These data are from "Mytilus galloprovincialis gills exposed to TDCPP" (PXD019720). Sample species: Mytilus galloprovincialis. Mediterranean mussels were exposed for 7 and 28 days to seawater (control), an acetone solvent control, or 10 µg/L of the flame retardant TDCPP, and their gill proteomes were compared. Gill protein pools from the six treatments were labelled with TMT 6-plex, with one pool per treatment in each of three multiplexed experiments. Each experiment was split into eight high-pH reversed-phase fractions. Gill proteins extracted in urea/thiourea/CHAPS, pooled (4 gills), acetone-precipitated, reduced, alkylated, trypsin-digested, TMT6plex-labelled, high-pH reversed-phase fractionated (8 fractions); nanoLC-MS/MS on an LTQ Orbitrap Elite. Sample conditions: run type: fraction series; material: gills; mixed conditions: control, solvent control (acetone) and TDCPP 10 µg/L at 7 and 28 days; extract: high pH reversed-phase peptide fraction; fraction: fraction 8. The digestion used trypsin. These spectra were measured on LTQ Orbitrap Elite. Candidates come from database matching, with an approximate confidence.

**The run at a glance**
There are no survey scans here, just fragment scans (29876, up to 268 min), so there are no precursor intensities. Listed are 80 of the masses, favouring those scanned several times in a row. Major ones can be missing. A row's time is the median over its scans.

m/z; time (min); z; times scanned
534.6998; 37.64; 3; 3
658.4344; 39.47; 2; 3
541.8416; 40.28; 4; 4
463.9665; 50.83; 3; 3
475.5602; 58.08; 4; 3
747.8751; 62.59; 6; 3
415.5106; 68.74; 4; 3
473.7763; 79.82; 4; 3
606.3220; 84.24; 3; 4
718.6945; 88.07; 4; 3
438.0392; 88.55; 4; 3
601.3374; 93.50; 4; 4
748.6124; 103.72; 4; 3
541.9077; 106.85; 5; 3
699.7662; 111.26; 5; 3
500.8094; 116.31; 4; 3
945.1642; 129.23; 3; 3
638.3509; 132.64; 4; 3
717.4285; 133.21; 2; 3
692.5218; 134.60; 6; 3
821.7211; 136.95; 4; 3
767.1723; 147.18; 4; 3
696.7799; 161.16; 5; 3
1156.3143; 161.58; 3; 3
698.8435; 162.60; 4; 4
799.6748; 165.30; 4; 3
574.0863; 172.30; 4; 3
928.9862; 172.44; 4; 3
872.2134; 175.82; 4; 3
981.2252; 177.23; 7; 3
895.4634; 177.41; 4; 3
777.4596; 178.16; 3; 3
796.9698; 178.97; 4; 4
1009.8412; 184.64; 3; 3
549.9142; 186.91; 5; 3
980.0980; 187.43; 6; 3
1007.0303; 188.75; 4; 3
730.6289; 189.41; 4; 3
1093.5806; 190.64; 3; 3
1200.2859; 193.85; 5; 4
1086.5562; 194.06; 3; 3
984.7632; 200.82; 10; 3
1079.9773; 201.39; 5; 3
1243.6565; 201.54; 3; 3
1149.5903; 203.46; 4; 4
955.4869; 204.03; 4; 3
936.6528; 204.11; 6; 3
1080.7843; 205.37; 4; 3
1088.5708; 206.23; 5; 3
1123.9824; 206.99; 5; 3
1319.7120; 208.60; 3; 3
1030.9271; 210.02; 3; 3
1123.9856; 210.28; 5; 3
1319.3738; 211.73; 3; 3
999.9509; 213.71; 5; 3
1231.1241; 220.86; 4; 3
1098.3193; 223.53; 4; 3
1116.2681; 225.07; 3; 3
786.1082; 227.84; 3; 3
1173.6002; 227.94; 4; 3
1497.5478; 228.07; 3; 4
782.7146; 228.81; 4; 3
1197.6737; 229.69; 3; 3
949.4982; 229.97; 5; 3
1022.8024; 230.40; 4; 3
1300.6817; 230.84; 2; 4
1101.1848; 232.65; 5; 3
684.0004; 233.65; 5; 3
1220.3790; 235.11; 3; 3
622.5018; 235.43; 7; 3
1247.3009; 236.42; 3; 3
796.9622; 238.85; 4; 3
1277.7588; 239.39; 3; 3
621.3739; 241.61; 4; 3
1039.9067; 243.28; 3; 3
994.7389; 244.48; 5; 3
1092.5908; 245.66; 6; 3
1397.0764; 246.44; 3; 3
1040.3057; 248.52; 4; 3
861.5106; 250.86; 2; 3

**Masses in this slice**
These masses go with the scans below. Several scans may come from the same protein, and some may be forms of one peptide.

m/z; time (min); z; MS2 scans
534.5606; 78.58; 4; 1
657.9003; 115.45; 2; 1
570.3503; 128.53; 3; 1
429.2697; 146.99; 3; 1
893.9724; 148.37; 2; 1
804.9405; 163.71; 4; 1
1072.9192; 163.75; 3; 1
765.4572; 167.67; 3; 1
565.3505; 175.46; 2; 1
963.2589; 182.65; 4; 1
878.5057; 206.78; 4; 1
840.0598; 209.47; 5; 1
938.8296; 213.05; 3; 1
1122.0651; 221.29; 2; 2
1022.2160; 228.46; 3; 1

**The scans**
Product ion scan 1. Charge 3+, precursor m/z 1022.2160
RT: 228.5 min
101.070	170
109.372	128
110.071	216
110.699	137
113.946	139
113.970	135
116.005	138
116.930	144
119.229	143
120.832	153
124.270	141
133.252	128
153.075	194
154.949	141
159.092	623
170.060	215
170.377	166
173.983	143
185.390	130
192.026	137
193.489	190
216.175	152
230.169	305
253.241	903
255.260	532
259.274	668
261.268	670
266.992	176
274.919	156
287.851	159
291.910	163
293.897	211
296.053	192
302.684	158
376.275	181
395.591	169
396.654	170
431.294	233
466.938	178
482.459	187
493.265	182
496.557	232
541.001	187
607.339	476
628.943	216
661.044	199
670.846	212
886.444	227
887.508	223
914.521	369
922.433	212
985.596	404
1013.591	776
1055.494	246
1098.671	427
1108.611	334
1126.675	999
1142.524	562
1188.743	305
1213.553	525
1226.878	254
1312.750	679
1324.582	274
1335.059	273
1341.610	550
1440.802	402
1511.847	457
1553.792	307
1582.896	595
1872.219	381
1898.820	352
Top candidate: [TMT6plex]-GRDVVSAVIWQAVLQASADDFC[Carbamidomethyl]AK[TMT6plex]
How sure: secure
Peak labels:
* 101.070 = Imm-Q
* 159.092 = Imm-W
* 230.169 = cleaved tag
* 376.275 = y1
* 607.339 = y3
* 914.521 = b7
* 985.596 = a8
* 1013.591 = b8
* 1055.494 = y7
* 1098.671 = a9
* 1126.675 = b9
* 1142.524 = y8
* 1213.553 = y9
* 1312.750 = b10
* 1324.582 = y10-NH3
* 1341.610 = y10
* 1440.802 = b11
* 1511.847 = b12
* 1553.792 = y12

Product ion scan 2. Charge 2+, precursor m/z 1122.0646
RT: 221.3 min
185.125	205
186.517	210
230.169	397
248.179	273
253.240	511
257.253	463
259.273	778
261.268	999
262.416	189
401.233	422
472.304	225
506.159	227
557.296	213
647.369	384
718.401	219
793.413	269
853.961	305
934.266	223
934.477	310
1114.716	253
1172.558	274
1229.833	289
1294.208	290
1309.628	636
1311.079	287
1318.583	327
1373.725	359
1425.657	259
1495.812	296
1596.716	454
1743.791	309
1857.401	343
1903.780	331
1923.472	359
Top candidate: [TMT6plex]-GNVFATDAILATLMC[Carbamidomethyl]C[Carbamidomethyl]TR
How sure: probable
Peak labels:
* 230.169 = cleaved tag
* 401.233 = b2
* 472.304 = a3
* 647.369 = b4
* 718.401 = b5
* 934.477 = b7
* 1309.628 = y11
* 1596.716 = y14
* 1743.791 = y15

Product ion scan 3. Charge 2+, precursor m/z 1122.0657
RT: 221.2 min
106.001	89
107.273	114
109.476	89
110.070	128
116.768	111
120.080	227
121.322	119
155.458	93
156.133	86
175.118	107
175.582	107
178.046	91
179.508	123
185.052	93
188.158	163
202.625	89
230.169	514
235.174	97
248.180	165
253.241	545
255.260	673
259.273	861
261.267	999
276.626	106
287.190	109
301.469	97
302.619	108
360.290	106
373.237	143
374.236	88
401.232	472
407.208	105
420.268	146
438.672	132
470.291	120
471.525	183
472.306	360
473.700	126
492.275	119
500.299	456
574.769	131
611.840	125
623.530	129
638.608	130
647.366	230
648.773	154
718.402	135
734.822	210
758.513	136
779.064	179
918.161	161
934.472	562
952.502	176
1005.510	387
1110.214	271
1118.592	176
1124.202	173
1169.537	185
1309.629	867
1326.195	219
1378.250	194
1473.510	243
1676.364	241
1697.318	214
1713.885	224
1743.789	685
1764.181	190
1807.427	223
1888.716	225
Same precursor as scan 2 and at about the same time. Recurring here: scan 2's b2, b4, b5, b7 and y11.
Top candidate: [TMT6plex]-GNVFATDAILATLMC[Carbamidomethyl]C[Carbamidomethyl]TR
How sure: secure
Peak labels:
* 120.080 = Imm-F
* 175.118 = y1
* 230.169 = cleaved tag
* 287.190 = b1
* 373.237 = a2
* 401.232 = b2
* 472.306 = a3
* 500.299 = b3
* 647.366 = b4
* 718.402 = b5
* 934.472 = b7
* 1005.510 = b8
* 1118.592 = b9
* 1309.629 = y11

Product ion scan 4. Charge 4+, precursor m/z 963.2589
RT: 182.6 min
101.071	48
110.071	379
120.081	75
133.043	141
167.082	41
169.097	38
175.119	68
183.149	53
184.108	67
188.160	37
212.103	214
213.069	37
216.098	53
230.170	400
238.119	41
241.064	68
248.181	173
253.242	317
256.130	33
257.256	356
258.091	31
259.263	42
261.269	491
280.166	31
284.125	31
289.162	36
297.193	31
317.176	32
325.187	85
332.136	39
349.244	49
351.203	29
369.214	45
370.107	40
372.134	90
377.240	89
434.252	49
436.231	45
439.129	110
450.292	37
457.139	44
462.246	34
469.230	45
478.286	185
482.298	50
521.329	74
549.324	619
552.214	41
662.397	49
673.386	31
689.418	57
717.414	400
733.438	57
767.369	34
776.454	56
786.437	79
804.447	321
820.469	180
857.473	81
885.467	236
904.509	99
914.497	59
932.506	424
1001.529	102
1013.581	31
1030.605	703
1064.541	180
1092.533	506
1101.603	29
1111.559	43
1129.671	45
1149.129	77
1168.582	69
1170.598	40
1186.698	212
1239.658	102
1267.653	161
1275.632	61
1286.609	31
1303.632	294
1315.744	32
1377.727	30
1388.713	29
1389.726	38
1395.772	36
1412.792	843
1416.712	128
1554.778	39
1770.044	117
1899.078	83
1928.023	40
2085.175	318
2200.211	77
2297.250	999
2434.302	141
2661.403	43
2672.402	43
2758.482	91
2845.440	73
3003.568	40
Top candidate: [TMT6plex]-FTAPASQC[Carbamidomethyl]PNIHPDWEK[TMT6plex]PEGVPISAIIFGGR
How sure: secure
Peak labels:
* 101.071 = Imm-Q
* 110.071 = Imm-H
* 120.081 = Imm-F
* 133.043 = Imm-C(cam)
* 169.097 = int. AP
* 175.119 = y1
* 184.108 = int. PN-CO
* 212.103 = int. PN
* 216.098 = int. SQ
* 230.170 = cleaved tag
* 238.119 = int. PAS-H2O
* 256.130 = int. PAS
* 258.091 = int. C[Carbamidomethyl]P
* 284.125 = int. PEG
* 289.162 = y3
* 325.187 = int. PNI
* 349.244 = a1
* 369.214 = int. PISA
* 372.134 = int. C[Carbamidomethyl]PN
* 377.240 = b1
* 436.231 = y4
* 450.292 = a2
* 462.246 = int. PNIH
* 478.286 = b2
* 482.298 = int. PISAI
* 521.329 = a3
* 549.324 = b3
* 662.397 = y6
* 673.386 = int. WEK[TMT6plex]
* 689.418 = a5
* 717.414 = b5
* 733.438 = y7
* 776.454 = a6
* 786.437 = b6-H2O
* 804.447 = b6
* 820.469 = y8
* 885.467 = int. PDWEK[TMT6plex]
* 904.509 = a7
* 914.497 = b7-H2O
* 932.506 = b7
* 1013.581 = y10-NH3
* 1030.605 = y10
* 1064.541 = a8
* 1092.533 = b8
* 1129.671 = y11
* 1149.129 = y19 2+
* 1186.698 = y12
* 1275.632 = a10
* 1286.609 = b10-NH3
* 1303.632 = b10
* 1315.744 = y13
* 1388.713 = a11
* 1389.726 = a11 13C
* 1395.772 = y14-NH3
* 1412.792 = y14
* 1416.712 = b11
* 1770.044 = y15
* 1899.078 = y16
* 2085.175 = y17
* 2200.211 = y18
* 2297.250 = y19
* 2434.302 = y20
* 2758.482 = y23

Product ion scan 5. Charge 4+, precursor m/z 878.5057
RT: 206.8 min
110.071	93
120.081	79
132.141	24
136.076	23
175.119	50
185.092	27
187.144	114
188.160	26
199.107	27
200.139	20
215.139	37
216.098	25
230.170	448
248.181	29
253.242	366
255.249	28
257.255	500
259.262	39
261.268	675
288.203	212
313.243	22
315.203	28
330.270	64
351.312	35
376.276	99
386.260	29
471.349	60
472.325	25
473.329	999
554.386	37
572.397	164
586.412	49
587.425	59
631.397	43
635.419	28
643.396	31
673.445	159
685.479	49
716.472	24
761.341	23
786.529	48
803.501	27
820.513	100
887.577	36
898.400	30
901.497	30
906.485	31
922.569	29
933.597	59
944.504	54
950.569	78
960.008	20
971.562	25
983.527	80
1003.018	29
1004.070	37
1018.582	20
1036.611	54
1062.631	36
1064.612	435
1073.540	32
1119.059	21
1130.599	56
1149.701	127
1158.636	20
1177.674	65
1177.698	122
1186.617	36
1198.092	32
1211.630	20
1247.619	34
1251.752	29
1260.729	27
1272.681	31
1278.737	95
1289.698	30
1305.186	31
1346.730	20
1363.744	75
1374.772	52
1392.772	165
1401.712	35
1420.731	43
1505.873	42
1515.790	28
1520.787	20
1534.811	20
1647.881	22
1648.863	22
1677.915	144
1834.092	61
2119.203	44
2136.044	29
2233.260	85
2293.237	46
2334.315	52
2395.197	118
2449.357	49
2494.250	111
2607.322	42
Top candidate: [TMT6plex]-K[TMT6plex]ESFNLTNLGDLK[TMT6plex]WDELFSIPK[TMT6plex]
How sure: secure
Peak labels:
* 120.081 = Imm-F
* 187.144 = int. LT-CO
* 215.139 = int. LT
* 216.098 = int. TN
* 230.170 = cleaved tag
* 376.276 = y1
* 471.349 = int. LK[TMT6plex]
* 473.329 = y2
* 586.412 = y3
* 587.425 = b1
* 643.396 = int. GDLK[TMT6plex]
* 673.445 = y4
* 716.472 = b2
* 803.501 = b3
* 820.513 = y5
* 922.569 = a4
* 933.597 = y6
* 950.569 = b4
* 1036.611 = a5
* 1062.631 = y7
* 1064.612 = b5
* 1149.701 = a6
* 1177.674 = y8
* 1177.698 = b6
* 1260.729 = b7-H2O
* 1278.737 = b7
* 1289.698 = b16 2+
* 1346.730 = y9-NH3
* 1363.744 = y9
* 1374.772 = b8-H2O
* 1392.772 = b8
* 1505.873 = b9
* 1677.915 = b11
* 1834.092 = y11
* 2119.203 = y14
* 2233.260 = y15
* 2334.315 = b14
* 2449.357 = b15

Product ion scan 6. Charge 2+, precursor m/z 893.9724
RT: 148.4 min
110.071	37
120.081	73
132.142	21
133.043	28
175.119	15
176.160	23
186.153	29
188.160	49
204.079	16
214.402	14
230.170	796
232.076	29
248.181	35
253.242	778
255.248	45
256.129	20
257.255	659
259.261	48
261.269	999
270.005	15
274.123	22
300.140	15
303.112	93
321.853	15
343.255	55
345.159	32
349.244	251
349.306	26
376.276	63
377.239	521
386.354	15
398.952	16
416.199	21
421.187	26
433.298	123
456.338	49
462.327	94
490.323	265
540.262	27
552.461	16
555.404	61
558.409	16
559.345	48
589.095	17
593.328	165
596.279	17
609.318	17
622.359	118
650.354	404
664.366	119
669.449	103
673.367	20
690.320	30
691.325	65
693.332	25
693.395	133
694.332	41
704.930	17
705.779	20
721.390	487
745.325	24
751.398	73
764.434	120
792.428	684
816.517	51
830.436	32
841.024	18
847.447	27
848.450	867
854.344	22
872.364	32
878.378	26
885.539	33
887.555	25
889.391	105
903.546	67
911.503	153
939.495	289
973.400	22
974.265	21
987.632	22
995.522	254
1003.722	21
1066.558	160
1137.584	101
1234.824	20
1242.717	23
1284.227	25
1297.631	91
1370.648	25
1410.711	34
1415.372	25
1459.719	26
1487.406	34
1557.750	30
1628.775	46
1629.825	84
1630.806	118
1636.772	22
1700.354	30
Top candidate: [TMT6plex]-FIC[Carbamidomethyl]AAFPSAC[Carbamidomethyl]GK[TMT6plex]
How sure: secure
Peak labels:
* 120.081 = Imm-F
* 133.043 = Imm-C(cam)
* 204.079 = int. C[Carbamidomethyl]A-CO
* 230.170 = cleaved tag
* 232.076 = int. C[Carbamidomethyl]A
* 256.129 = int. PSA
* 274.123 = int. IC[Carbamidomethyl]
* 303.112 = int. C[Carbamidomethyl]AA
* 345.159 = int. IC[Carbamidomethyl]A
* 349.244 = a1
* 376.276 = y1
* 377.239 = b1
* 416.199 = int. IC[Carbamidomethyl]AA
* 433.298 = y2
* 462.327 = a2
* 490.323 = b2
* 593.328 = y3
* 622.359 = a3
* 650.354 = b3
* 664.366 = y4
* 693.395 = a4
* 721.390 = b4
* 751.398 = y5
* 764.434 = a5
* 792.428 = b5
* 830.436 = y6-H2O
* 848.450 = y6
* 911.503 = a6
* 939.495 = b6
* 995.522 = y7
* 1066.558 = y8
* 1137.584 = y9
* 1297.631 = y10
* 1410.711 = y11

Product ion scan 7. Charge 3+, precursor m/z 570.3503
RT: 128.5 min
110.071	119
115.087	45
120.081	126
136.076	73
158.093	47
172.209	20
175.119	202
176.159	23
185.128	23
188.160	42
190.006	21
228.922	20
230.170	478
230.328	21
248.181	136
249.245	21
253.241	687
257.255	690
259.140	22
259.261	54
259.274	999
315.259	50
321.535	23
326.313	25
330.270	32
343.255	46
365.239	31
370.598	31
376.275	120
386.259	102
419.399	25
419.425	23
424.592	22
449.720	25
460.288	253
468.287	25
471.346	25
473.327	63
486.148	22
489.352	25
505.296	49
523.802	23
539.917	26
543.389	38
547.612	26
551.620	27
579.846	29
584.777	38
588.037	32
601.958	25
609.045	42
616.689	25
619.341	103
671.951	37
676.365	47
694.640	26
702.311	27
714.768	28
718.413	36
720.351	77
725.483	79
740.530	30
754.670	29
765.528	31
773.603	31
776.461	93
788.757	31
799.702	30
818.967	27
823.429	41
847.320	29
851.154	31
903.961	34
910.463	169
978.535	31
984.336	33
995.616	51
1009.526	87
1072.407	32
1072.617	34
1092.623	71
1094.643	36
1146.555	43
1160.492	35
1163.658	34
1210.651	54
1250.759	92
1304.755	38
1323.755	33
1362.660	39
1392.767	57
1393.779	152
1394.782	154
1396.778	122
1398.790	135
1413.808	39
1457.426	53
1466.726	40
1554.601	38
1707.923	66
Top candidate: [TMT6plex]-IK[TMT6plex]VSFTDALTR
How sure: probable
Peak labels:
* 120.081 = Imm-F
* 158.093 = y1-NH3
* 175.119 = y1
* 230.170 = cleaved tag
* 259.140 = y2-NH3
* 315.259 = a1
* 343.255 = b1
* 460.288 = y4
* 676.365 = y6
* 823.429 = y7
* 910.463 = y8
* 1009.526 = y9

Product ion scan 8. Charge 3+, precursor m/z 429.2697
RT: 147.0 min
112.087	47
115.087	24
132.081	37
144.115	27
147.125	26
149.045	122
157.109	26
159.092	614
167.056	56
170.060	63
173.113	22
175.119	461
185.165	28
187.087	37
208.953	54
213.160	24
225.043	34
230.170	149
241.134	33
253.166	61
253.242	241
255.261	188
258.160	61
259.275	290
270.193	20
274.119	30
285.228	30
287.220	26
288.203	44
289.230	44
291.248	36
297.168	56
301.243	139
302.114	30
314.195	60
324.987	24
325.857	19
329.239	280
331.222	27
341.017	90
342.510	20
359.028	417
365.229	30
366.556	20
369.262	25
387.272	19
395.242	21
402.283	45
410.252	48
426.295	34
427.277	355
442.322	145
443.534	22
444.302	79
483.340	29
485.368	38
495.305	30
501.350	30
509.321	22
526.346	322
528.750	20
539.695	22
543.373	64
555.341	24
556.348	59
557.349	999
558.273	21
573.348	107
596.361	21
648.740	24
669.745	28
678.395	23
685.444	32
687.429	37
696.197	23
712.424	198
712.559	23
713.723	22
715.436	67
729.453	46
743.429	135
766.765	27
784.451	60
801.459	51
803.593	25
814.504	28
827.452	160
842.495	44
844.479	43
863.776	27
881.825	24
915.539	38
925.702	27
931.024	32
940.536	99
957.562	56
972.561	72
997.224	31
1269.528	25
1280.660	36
Top candidate: [TMT6plex]-VLDWVLRR
How sure: secure
Peak labels:
* 112.087 = Imm-R-NH3
* 157.109 = y1-H2O
* 159.092 = Imm-W
* 175.119 = y1
* 185.165 = int. VL-CO
* 213.160 = int. VL
* 230.170 = cleaved tag
* 270.193 = int. LR
* 274.119 = int. DW-CO
* 301.243 = a1
* 302.114 = int. DW
* 314.195 = y2-NH3
* 329.239 = b1
* 331.222 = y2
* 365.229 = y5 2+
* 369.262 = int. VLR
* 426.295 = y3-H2O
* 427.277 = y3-NH3
* 442.322 = b2
* 444.302 = y3
* 526.346 = y4-NH3
* 543.373 = y4
* 555.341 = int. WVLR
* 556.348 = b7 2+
* 557.349 = b3
* 712.424 = y5-NH3
* 715.436 = a4
* 729.453 = y5
* 743.429 = b4
* 814.504 = a5
* 827.452 = y6-NH3
* 842.495 = b5
* 844.479 = y6
* 940.536 = y7-NH3
* 957.562 = y7

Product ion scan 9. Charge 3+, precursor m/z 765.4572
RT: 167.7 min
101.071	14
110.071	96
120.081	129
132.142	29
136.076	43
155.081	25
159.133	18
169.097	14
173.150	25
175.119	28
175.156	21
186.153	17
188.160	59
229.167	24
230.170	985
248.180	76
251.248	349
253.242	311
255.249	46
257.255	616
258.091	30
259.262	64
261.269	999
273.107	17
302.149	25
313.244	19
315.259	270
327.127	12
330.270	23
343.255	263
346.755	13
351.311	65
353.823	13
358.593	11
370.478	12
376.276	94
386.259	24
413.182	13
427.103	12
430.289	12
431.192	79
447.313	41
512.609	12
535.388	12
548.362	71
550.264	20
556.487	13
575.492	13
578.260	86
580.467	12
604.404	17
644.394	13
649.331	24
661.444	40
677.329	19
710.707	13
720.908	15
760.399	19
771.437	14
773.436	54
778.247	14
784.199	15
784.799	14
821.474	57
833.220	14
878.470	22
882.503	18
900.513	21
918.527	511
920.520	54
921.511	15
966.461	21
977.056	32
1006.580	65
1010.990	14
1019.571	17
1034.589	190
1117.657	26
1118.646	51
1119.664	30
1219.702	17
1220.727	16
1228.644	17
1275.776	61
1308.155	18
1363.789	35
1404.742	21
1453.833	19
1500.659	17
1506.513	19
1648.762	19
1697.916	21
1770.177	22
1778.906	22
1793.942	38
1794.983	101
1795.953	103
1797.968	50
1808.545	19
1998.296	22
Top candidate: [TMT6plex]-IPGFEFVK[TMT6plex]PC[Carbamidomethyl]LTAK[TMT6plex]
How sure: secure
Peak labels:
* 120.081 = Imm-F
* 230.170 = cleaved tag
* 302.149 = int. PGF
* 315.259 = a1
* 343.255 = b1
* 376.276 = y1
* 430.289 = y2-NH3
* 431.192 = int. PGFE
* 447.313 = y2
* 548.362 = y3
* 578.260 = int. PGFEF
* 604.404 = int. FVK[TMT6plex]
* 644.394 = b4
* 661.444 = y4
* 677.329 = int. PGFEFV
* 773.436 = b5
* 821.474 = y5
* 900.513 = y6-H2O
* 918.527 = y6
* 920.520 = b6
* 1019.571 = b7
* 1275.776 = y7

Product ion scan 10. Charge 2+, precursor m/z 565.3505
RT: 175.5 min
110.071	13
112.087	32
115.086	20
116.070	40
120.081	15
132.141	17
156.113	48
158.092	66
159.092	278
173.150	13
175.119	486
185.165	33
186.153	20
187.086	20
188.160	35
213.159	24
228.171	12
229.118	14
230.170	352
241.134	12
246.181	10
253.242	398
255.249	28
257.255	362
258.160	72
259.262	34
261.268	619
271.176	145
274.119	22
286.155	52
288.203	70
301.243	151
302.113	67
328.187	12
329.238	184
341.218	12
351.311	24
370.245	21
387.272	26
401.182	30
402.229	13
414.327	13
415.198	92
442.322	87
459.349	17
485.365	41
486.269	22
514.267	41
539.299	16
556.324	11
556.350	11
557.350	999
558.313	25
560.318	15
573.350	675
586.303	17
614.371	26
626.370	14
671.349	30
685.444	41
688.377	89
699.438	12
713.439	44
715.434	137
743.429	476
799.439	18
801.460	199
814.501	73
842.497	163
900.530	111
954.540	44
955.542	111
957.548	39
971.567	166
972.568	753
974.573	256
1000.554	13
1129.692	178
Relative to scan 8, this peptide measures about 156.10 Da lighter. Recurring here: that scan's b1, b2, b3, b4, b5 and y1. Moved by the same mass: that scan's y3 to 288.203 (y2 here), y4 to 387.272 (y3 here), y5 to 573.350 (y4 here), y6 to 688.377 (y5 here), y7 to 801.460 (y6 here).
Top candidate: [TMT6plex]-VLDWVLR
How sure: secure
Peak labels:
* 112.087 = Imm-R-NH3
* 158.092 = y1-NH3
* 159.092 = Imm-W
* 175.119 = y1
* 185.165 = int. VL-CO
* 213.159 = int. VL
* 229.118 = int. LD
* 230.170 = cleaved tag
* 258.160 = int. WV-CO
* 271.176 = y2-NH3
* 274.119 = int. DW-CO
* 286.155 = int. WV
* 288.203 = y2
* 301.243 = a1
* 302.113 = int. DW
* 329.238 = b1
* 370.245 = y3-NH3
* 387.272 = y3
* 401.182 = int. DWV
* 414.327 = a2
* 415.198 = int. LDW
* 442.322 = b2
* 514.267 = int. LDWV
* 556.324 = y4-NH3
* 556.350 = precursor-H2O 2+
* 557.350 = b3
* 573.350 = y4
* 671.349 = y5-NH3
* 688.377 = y5
* 715.434 = a4
* 743.429 = b4
* 801.460 = y6
* 814.501 = a5
* 842.497 = b5
* 1129.692 = precursor

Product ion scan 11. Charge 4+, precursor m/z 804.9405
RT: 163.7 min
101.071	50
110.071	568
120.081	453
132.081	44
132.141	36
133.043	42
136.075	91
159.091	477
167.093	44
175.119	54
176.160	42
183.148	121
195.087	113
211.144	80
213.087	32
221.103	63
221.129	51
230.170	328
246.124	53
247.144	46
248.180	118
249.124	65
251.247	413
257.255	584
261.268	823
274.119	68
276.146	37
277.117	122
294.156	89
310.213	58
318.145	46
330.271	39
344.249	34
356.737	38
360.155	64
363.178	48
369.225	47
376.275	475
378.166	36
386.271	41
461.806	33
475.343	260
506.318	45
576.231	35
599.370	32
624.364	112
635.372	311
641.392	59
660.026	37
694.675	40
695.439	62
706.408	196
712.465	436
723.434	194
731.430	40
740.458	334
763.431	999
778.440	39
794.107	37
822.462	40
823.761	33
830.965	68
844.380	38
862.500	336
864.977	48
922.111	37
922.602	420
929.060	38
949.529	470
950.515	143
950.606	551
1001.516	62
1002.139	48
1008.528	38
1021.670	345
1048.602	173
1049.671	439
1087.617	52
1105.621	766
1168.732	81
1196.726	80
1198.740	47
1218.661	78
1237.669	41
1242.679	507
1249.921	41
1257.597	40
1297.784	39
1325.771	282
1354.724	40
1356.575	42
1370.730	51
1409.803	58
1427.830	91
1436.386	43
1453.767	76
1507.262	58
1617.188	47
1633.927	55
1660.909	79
Top candidate: [TMT6plex]-RPTGVPLVFETFSWQHGVSVGAC[Carbamidomethyl]VK[TMT6plex]
How sure: secure
Peak labels:
* 101.071 = Imm-Q
* 110.071 = Imm-H
* 120.081 = Imm-F
* 133.043 = Imm-C(cam)
* 159.091 = Imm-W
* 167.093 = int. HG-CO
* 183.148 = int. PL-CO
* 195.087 = int. HG
* 211.144 = int. PL
* 221.129 = int. TF-CO
* 230.170 = cleaved tag
* 246.124 = int. SW-CO
* 247.144 = int. VF
* 249.124 = int. TF
* 274.119 = int. SW
* 277.117 = int. FE
* 294.156 = int. HGV
* 310.213 = int. VPL
* 360.155 = int. FET-H2O
* 376.275 = y1
* 378.166 = int. FET
* 386.271 = b1
* 475.343 = y2
* 624.364 = b4-NH3
* 635.372 = y3
* 641.392 = b4
* 706.408 = y4
* 712.465 = a5
* 723.434 = b5-NH3
* 740.458 = b5
* 763.431 = y5
* 778.440 = b12-H2O 2+
* 830.965 = b13 2+
* 862.500 = y6
* 949.529 = y7
* 1021.670 = a8
* 1048.602 = y8
* 1049.671 = b8
* 1087.617 = y9-H2O
* 1105.621 = y9
* 1168.732 = a9
* 1196.726 = b9
* 1218.661 = b20-H2O 2+
* 1242.679 = y10
* 1297.784 = a10
* 1325.771 = b10
* 1370.730 = y11
* 1409.803 = b11-NH3
* 1660.909 = b13

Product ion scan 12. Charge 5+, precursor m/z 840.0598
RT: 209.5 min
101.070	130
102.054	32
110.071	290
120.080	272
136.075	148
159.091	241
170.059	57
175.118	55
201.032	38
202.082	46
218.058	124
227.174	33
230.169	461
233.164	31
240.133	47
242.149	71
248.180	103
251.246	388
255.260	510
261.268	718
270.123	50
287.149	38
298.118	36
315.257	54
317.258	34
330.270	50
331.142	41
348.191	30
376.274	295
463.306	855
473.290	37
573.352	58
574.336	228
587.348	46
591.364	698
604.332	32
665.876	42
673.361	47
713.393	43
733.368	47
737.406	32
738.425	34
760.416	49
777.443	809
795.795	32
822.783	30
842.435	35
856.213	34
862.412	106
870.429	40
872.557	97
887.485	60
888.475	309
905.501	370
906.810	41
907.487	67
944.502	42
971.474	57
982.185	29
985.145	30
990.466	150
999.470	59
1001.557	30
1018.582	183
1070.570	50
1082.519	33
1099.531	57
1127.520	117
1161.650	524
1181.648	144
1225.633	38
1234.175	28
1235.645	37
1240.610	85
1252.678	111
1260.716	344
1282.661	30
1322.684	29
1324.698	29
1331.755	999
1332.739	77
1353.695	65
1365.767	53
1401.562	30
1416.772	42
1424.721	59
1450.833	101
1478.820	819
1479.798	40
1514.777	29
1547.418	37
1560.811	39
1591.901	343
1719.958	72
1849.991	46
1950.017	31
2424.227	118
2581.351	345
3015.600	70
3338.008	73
Top candidate: [TMT6plex]-LK[TMT6plex]GDSSDVAFIQEEMK[TMT6plex]DHLLAYLQWQSK[TMT6plex]
How sure: secure
Peak labels:
* 101.070 = Imm-Q
* 102.054 = Imm-E
* 110.071 = Imm-H
* 120.080 = Imm-F
* 136.075 = Imm-Y
* 159.091 = Imm-W
* 227.174 = int. LL
* 230.169 = cleaved tag
* 242.149 = int. IQ
* 315.257 = a1
* 348.191 = int. LAY
* 376.274 = y1
* 463.306 = y2
* 473.290 = int. K[TMT6plex]D
* 573.352 = y3-H2O
* 574.336 = y3-NH3
* 591.364 = y3
* 604.332 = int. MK[TMT6plex]D
* 733.368 = int. EMK[TMT6plex]D
* 760.416 = y4-NH3
* 777.443 = y4
* 822.783 = b16 3+
* 872.557 = b4
* 887.485 = y5-H2O
* 888.475 = y5-NH3
* 905.501 = y5
* 906.810 = b18 3+
* 944.502 = b19 3+
* 1001.557 = y6-NH3
* 1018.582 = y6
* 1161.650 = b7
* 1181.648 = y7
* 1235.645 = y8-NH3
* 1252.678 = y8
* 1260.716 = b8
* 1282.661 = b17-NH3 2+
* 1331.755 = b9
* 1365.767 = y9
* 1450.833 = a10
* 1478.820 = b10
* 1591.901 = b11
* 1719.958 = b12
* 2581.351 = b17

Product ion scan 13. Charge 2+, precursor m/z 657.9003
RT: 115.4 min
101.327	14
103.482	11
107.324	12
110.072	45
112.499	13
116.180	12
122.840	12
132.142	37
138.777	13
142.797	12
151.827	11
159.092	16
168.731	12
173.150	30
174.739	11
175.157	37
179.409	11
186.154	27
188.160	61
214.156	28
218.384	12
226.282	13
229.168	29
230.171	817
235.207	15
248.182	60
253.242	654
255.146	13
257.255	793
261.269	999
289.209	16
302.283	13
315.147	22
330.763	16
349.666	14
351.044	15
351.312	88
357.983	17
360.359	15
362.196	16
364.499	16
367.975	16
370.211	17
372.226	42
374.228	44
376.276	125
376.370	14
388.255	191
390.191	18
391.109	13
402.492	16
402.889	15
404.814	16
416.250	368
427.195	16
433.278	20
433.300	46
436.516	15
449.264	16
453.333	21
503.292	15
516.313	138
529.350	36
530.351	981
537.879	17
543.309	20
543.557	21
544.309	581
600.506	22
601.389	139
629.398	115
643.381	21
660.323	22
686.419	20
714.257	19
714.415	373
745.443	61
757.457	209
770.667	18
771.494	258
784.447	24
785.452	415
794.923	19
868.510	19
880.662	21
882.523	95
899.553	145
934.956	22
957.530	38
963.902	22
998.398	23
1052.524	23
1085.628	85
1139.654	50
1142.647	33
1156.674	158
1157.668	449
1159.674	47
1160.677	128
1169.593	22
Top candidate: [TMT6plex]-WQIGAPGK[TMT6plex]
How sure: secure
Peak labels:
* 159.092 = Imm-W
* 230.171 = cleaved tag
* 370.211 = int. QIGA
* 376.276 = y1
* 388.255 = a1
* 416.250 = b1
* 433.300 = y2
* 516.313 = a2
* 530.351 = y3
* 544.309 = b2
* 601.389 = y4
* 629.398 = a3
* 686.419 = a4
* 714.415 = b4
* 757.457 = a5
* 771.494 = y6
* 785.452 = b5
* 882.523 = y7-NH3
* 899.553 = y7

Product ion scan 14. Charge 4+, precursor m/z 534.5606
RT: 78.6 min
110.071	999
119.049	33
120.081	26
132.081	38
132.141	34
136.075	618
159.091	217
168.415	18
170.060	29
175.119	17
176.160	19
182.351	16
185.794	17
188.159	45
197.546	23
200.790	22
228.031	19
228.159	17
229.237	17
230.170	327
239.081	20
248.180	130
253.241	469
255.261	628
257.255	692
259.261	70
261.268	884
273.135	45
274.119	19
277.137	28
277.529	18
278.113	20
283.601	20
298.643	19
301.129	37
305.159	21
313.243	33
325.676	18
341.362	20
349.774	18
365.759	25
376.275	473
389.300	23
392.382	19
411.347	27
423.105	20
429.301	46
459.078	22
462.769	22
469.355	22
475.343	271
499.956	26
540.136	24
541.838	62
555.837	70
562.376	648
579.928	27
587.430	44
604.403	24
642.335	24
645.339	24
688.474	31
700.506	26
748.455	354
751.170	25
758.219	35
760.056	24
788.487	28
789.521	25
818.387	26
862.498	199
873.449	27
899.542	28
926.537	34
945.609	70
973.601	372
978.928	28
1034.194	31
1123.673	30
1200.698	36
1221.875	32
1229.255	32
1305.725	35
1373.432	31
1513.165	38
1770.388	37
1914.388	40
Top candidate: [TMT6plex]-K[TMT6plex]TTPSHYNWSVK[TMT6plex]
How sure: secure
Peak labels:
* 110.071 = Imm-H
* 136.075 = Imm-Y
* 159.091 = Imm-W
* 230.170 = cleaved tag
* 273.135 = int. HY-CO
* 274.119 = int. WS
* 278.113 = int. YN
* 301.129 = int. HY
* 376.275 = y1
* 475.343 = y2
* 555.837 = b6 2+
* 562.376 = y3
* 587.430 = b1
* 688.474 = b2
* 748.455 = y4
* 789.521 = b3
* 862.498 = y5
* 945.609 = a5
* 973.601 = b5

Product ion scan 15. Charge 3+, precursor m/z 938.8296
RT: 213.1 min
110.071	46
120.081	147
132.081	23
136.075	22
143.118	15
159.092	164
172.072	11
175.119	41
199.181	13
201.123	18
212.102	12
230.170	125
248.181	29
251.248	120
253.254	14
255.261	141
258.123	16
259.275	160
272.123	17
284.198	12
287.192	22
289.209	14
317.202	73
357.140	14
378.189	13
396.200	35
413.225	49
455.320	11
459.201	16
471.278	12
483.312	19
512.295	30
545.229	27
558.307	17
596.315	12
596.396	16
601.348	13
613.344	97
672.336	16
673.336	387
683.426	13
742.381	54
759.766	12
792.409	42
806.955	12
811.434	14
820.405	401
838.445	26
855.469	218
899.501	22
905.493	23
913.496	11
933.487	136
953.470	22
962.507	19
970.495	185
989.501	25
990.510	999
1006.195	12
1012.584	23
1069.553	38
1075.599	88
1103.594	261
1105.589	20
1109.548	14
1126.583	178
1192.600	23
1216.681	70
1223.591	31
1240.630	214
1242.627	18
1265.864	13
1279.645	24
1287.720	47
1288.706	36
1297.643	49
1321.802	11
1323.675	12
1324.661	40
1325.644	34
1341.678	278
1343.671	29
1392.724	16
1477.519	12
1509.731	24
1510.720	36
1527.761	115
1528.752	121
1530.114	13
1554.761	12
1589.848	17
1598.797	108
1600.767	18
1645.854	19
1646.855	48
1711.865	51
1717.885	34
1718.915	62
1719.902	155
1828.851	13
Top candidate: [TMT6plex]-SPGSDFLGILAWTNGVDLETVHTR
How sure: secure
Peak labels:
* 110.071 = Imm-H
* 120.081 = Imm-F
* 159.092 = Imm-W
* 172.072 = int. NG
* 175.119 = y1
* 201.123 = int. TV
* 230.170 = cleaved tag
* 258.123 = int. AW
* 272.123 = int. GVD
* 284.198 = int. LGI
* 289.209 = a1
* 317.202 = b1
* 357.140 = int. PGSD
* 396.200 = y3-NH3
* 413.225 = y3
* 459.201 = int. WTNG
* 471.278 = b3
* 512.295 = y4
* 558.307 = b4
* 596.315 = y5-NH3
* 613.344 = y5
* 673.336 = b5
* 742.381 = y6
* 792.409 = a6
* 820.405 = b6
* 838.445 = y7-NH3
* 855.469 = y7
* 905.493 = a7
* 933.487 = b7
* 953.470 = y8-NH3
* 970.495 = y8
* 990.510 = b8
* 1075.599 = a9
* 1103.594 = b9
* 1126.583 = y10
* 1192.600 = y22-NH3 2+
* 1216.681 = b10
* 1223.591 = y11-NH3
* 1240.630 = y11
* 1287.720 = b11
* 1323.675 = y12-H2O
* 1324.661 = y12-NH3
* 1341.678 = y12
* 1509.731 = y13-H2O
* 1510.720 = y13-NH3
* 1527.761 = y13
* 1528.752 = y13 13C
* 1598.797 = y14
* 1711.865 = y15

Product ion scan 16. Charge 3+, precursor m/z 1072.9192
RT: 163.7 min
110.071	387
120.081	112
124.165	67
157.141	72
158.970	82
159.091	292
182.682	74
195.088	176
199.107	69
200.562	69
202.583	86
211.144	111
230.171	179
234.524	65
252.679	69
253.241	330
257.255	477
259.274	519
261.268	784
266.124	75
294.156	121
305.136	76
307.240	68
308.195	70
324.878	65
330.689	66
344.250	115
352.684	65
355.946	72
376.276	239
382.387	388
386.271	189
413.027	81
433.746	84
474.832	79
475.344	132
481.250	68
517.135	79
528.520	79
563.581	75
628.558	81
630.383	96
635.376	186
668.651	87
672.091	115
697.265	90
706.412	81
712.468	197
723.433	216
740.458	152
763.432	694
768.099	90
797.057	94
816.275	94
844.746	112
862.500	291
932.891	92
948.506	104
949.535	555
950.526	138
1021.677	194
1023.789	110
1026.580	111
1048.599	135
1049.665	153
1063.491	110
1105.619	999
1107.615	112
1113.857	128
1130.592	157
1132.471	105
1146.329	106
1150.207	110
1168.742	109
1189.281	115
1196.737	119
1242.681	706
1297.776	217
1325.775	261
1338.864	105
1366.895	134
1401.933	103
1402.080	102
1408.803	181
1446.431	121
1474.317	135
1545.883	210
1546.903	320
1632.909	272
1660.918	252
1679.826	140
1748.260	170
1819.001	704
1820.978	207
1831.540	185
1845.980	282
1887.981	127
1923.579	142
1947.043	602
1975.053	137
Same neutral mass as scan 11, at another charge and at about the same time. The peaks in common include scan 11's y3, y4, y5, y6, y7, y8, y9 and y10.
Top candidate: [TMT6plex]-RPTGVPLVFETFSWQHGVSVGAC[Carbamidomethyl]VK[TMT6plex]
How sure: secure
Peak labels:
* 110.071 = Imm-H
* 120.081 = Imm-F
* 159.091 = Imm-W
* 230.171 = cleaved tag
* 294.156 = int. HGV
* 376.276 = y1
* 386.271 = b1
* 475.344 = y2
* 635.376 = y3
* 706.412 = y4
* 712.468 = a5
* 723.433 = b5-NH3
* 740.458 = b5
* 763.432 = y5
* 862.500 = y6
* 949.535 = y7
* 1021.677 = a8
* 1048.599 = y8
* 1049.665 = b8
* 1105.619 = y9
* 1168.742 = a9
* 1196.737 = b9
* 1242.681 = y10
* 1297.776 = a10
* 1325.775 = b10
* 1408.803 = b11-H2O
* 1660.918 = b13
* 1975.053 = b15

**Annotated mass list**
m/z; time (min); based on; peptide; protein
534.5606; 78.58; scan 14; [TMT6plex]-K[TMT6plex]TTPSHYNWSVK[TMT6plex]; Large subunit ribosomal protein L37e (A0A8B6BGD5)
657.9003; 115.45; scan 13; [TMT6plex]-WQIGAPGK[TMT6plex]; phosphoenolpyruvate carboxykinase (GTP) (A0A8B6CG53)
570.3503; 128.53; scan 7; [TMT6plex]-IK[TMT6plex]VSFTDALTR; SH3 domain-containing protein (A0A8B6HA24)
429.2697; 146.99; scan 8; [TMT6plex]-VLDWVLRR; phosphoenolpyruvate carboxykinase (GTP) (A0A8B6CG53)
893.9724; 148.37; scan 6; [TMT6plex]-FIC[Carbamidomethyl]AAFPSAC[Carbamidomethyl]GK[TMT6plex]; phosphoenolpyruvate carboxykinase (GTP) (A0A8B6CG53)
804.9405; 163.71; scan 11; [TMT6plex]-RPTGVPLVFETFSWQHGVSVGAC[Carbamidomethyl]VK[TMT6plex]; phosphoenolpyruvate carboxykinase (GTP) (A0A8B6CG53)
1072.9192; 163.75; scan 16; [TMT6plex]-RPTGVPLVFETFSWQHGVSVGAC[Carbamidomethyl]VK[TMT6plex]; phosphoenolpyruvate carboxykinase (GTP) (A0A8B6CG53)
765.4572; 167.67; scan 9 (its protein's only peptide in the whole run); [TMT6plex]-IPGFEFVK[TMT6plex]PC[Carbamidomethyl]LTAK[TMT6plex]; Arginase (A0A8B6BH93) (rests on one peptide)
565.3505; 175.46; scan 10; [TMT6plex]-VLDWVLR; phosphoenolpyruvate carboxykinase (GTP) (A0A8B6CG53)
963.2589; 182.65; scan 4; [TMT6plex]-FTAPASQC[Carbamidomethyl]PNIHPDWEK[TMT6plex]PEGVPISAIIFGGR; phosphoenolpyruvate carboxykinase (GTP) (A0A8B6CG53)
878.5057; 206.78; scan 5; [TMT6plex]-K[TMT6plex]ESFNLTNLGDLK[TMT6plex]WDELFSIPK[TMT6plex]; phosphoenolpyruvate carboxykinase (GTP) (A0A8B6CG53)
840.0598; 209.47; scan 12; [TMT6plex]-LK[TMT6plex]GDSSDVAFIQEEMK[TMT6plex]DHLLAYLQWQSK[TMT6plex]; SH3 domain-containing protein (A0A8B6HA24)
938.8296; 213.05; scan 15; [TMT6plex]-SPGSDFLGILAWTNGVDLETVHTR; Uncharacterized protein (A0A3R5Q1G5)
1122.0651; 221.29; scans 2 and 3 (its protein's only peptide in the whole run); [TMT6plex]-GNVFATDAILATLMC[Carbamidomethyl]C[Carbamidomethyl]TR; Eukaryotic translation initiation factor 3 subunit D (A0A8B6EC57) (rests on one peptide)
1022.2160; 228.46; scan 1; [TMT6plex]-GRDVVSAVIWQAVLQASADDFC[Carbamidomethyl]AK[TMT6plex]; Uncharacterized protein (A0A3R5Q1G5)

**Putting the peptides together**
- Scans 1 and 15: 2 peptides of Uncharacterized protein (AM593_04984, A0A3R5Q1G5). These scans cover residues 20-43 and 77-100 of its 175 residues.
- Scans 4, 5, 6, 8, 10, 11, 13 and 16: 7 peptides of phosphoenolpyruvate carboxykinase (GTP) (MGAL_10B018446, A0A8B6CG53). These scans cover residues 302-313, 414-421, 429-484, 558-565 and 584-605 of its 646 residues.
- Scans 7 and 12: 2 peptides of SH3 domain-containing protein (MGAL_10B073607, A0A8B6HA24). These scans cover residues 271-298 and 827-837 of its 916 residues.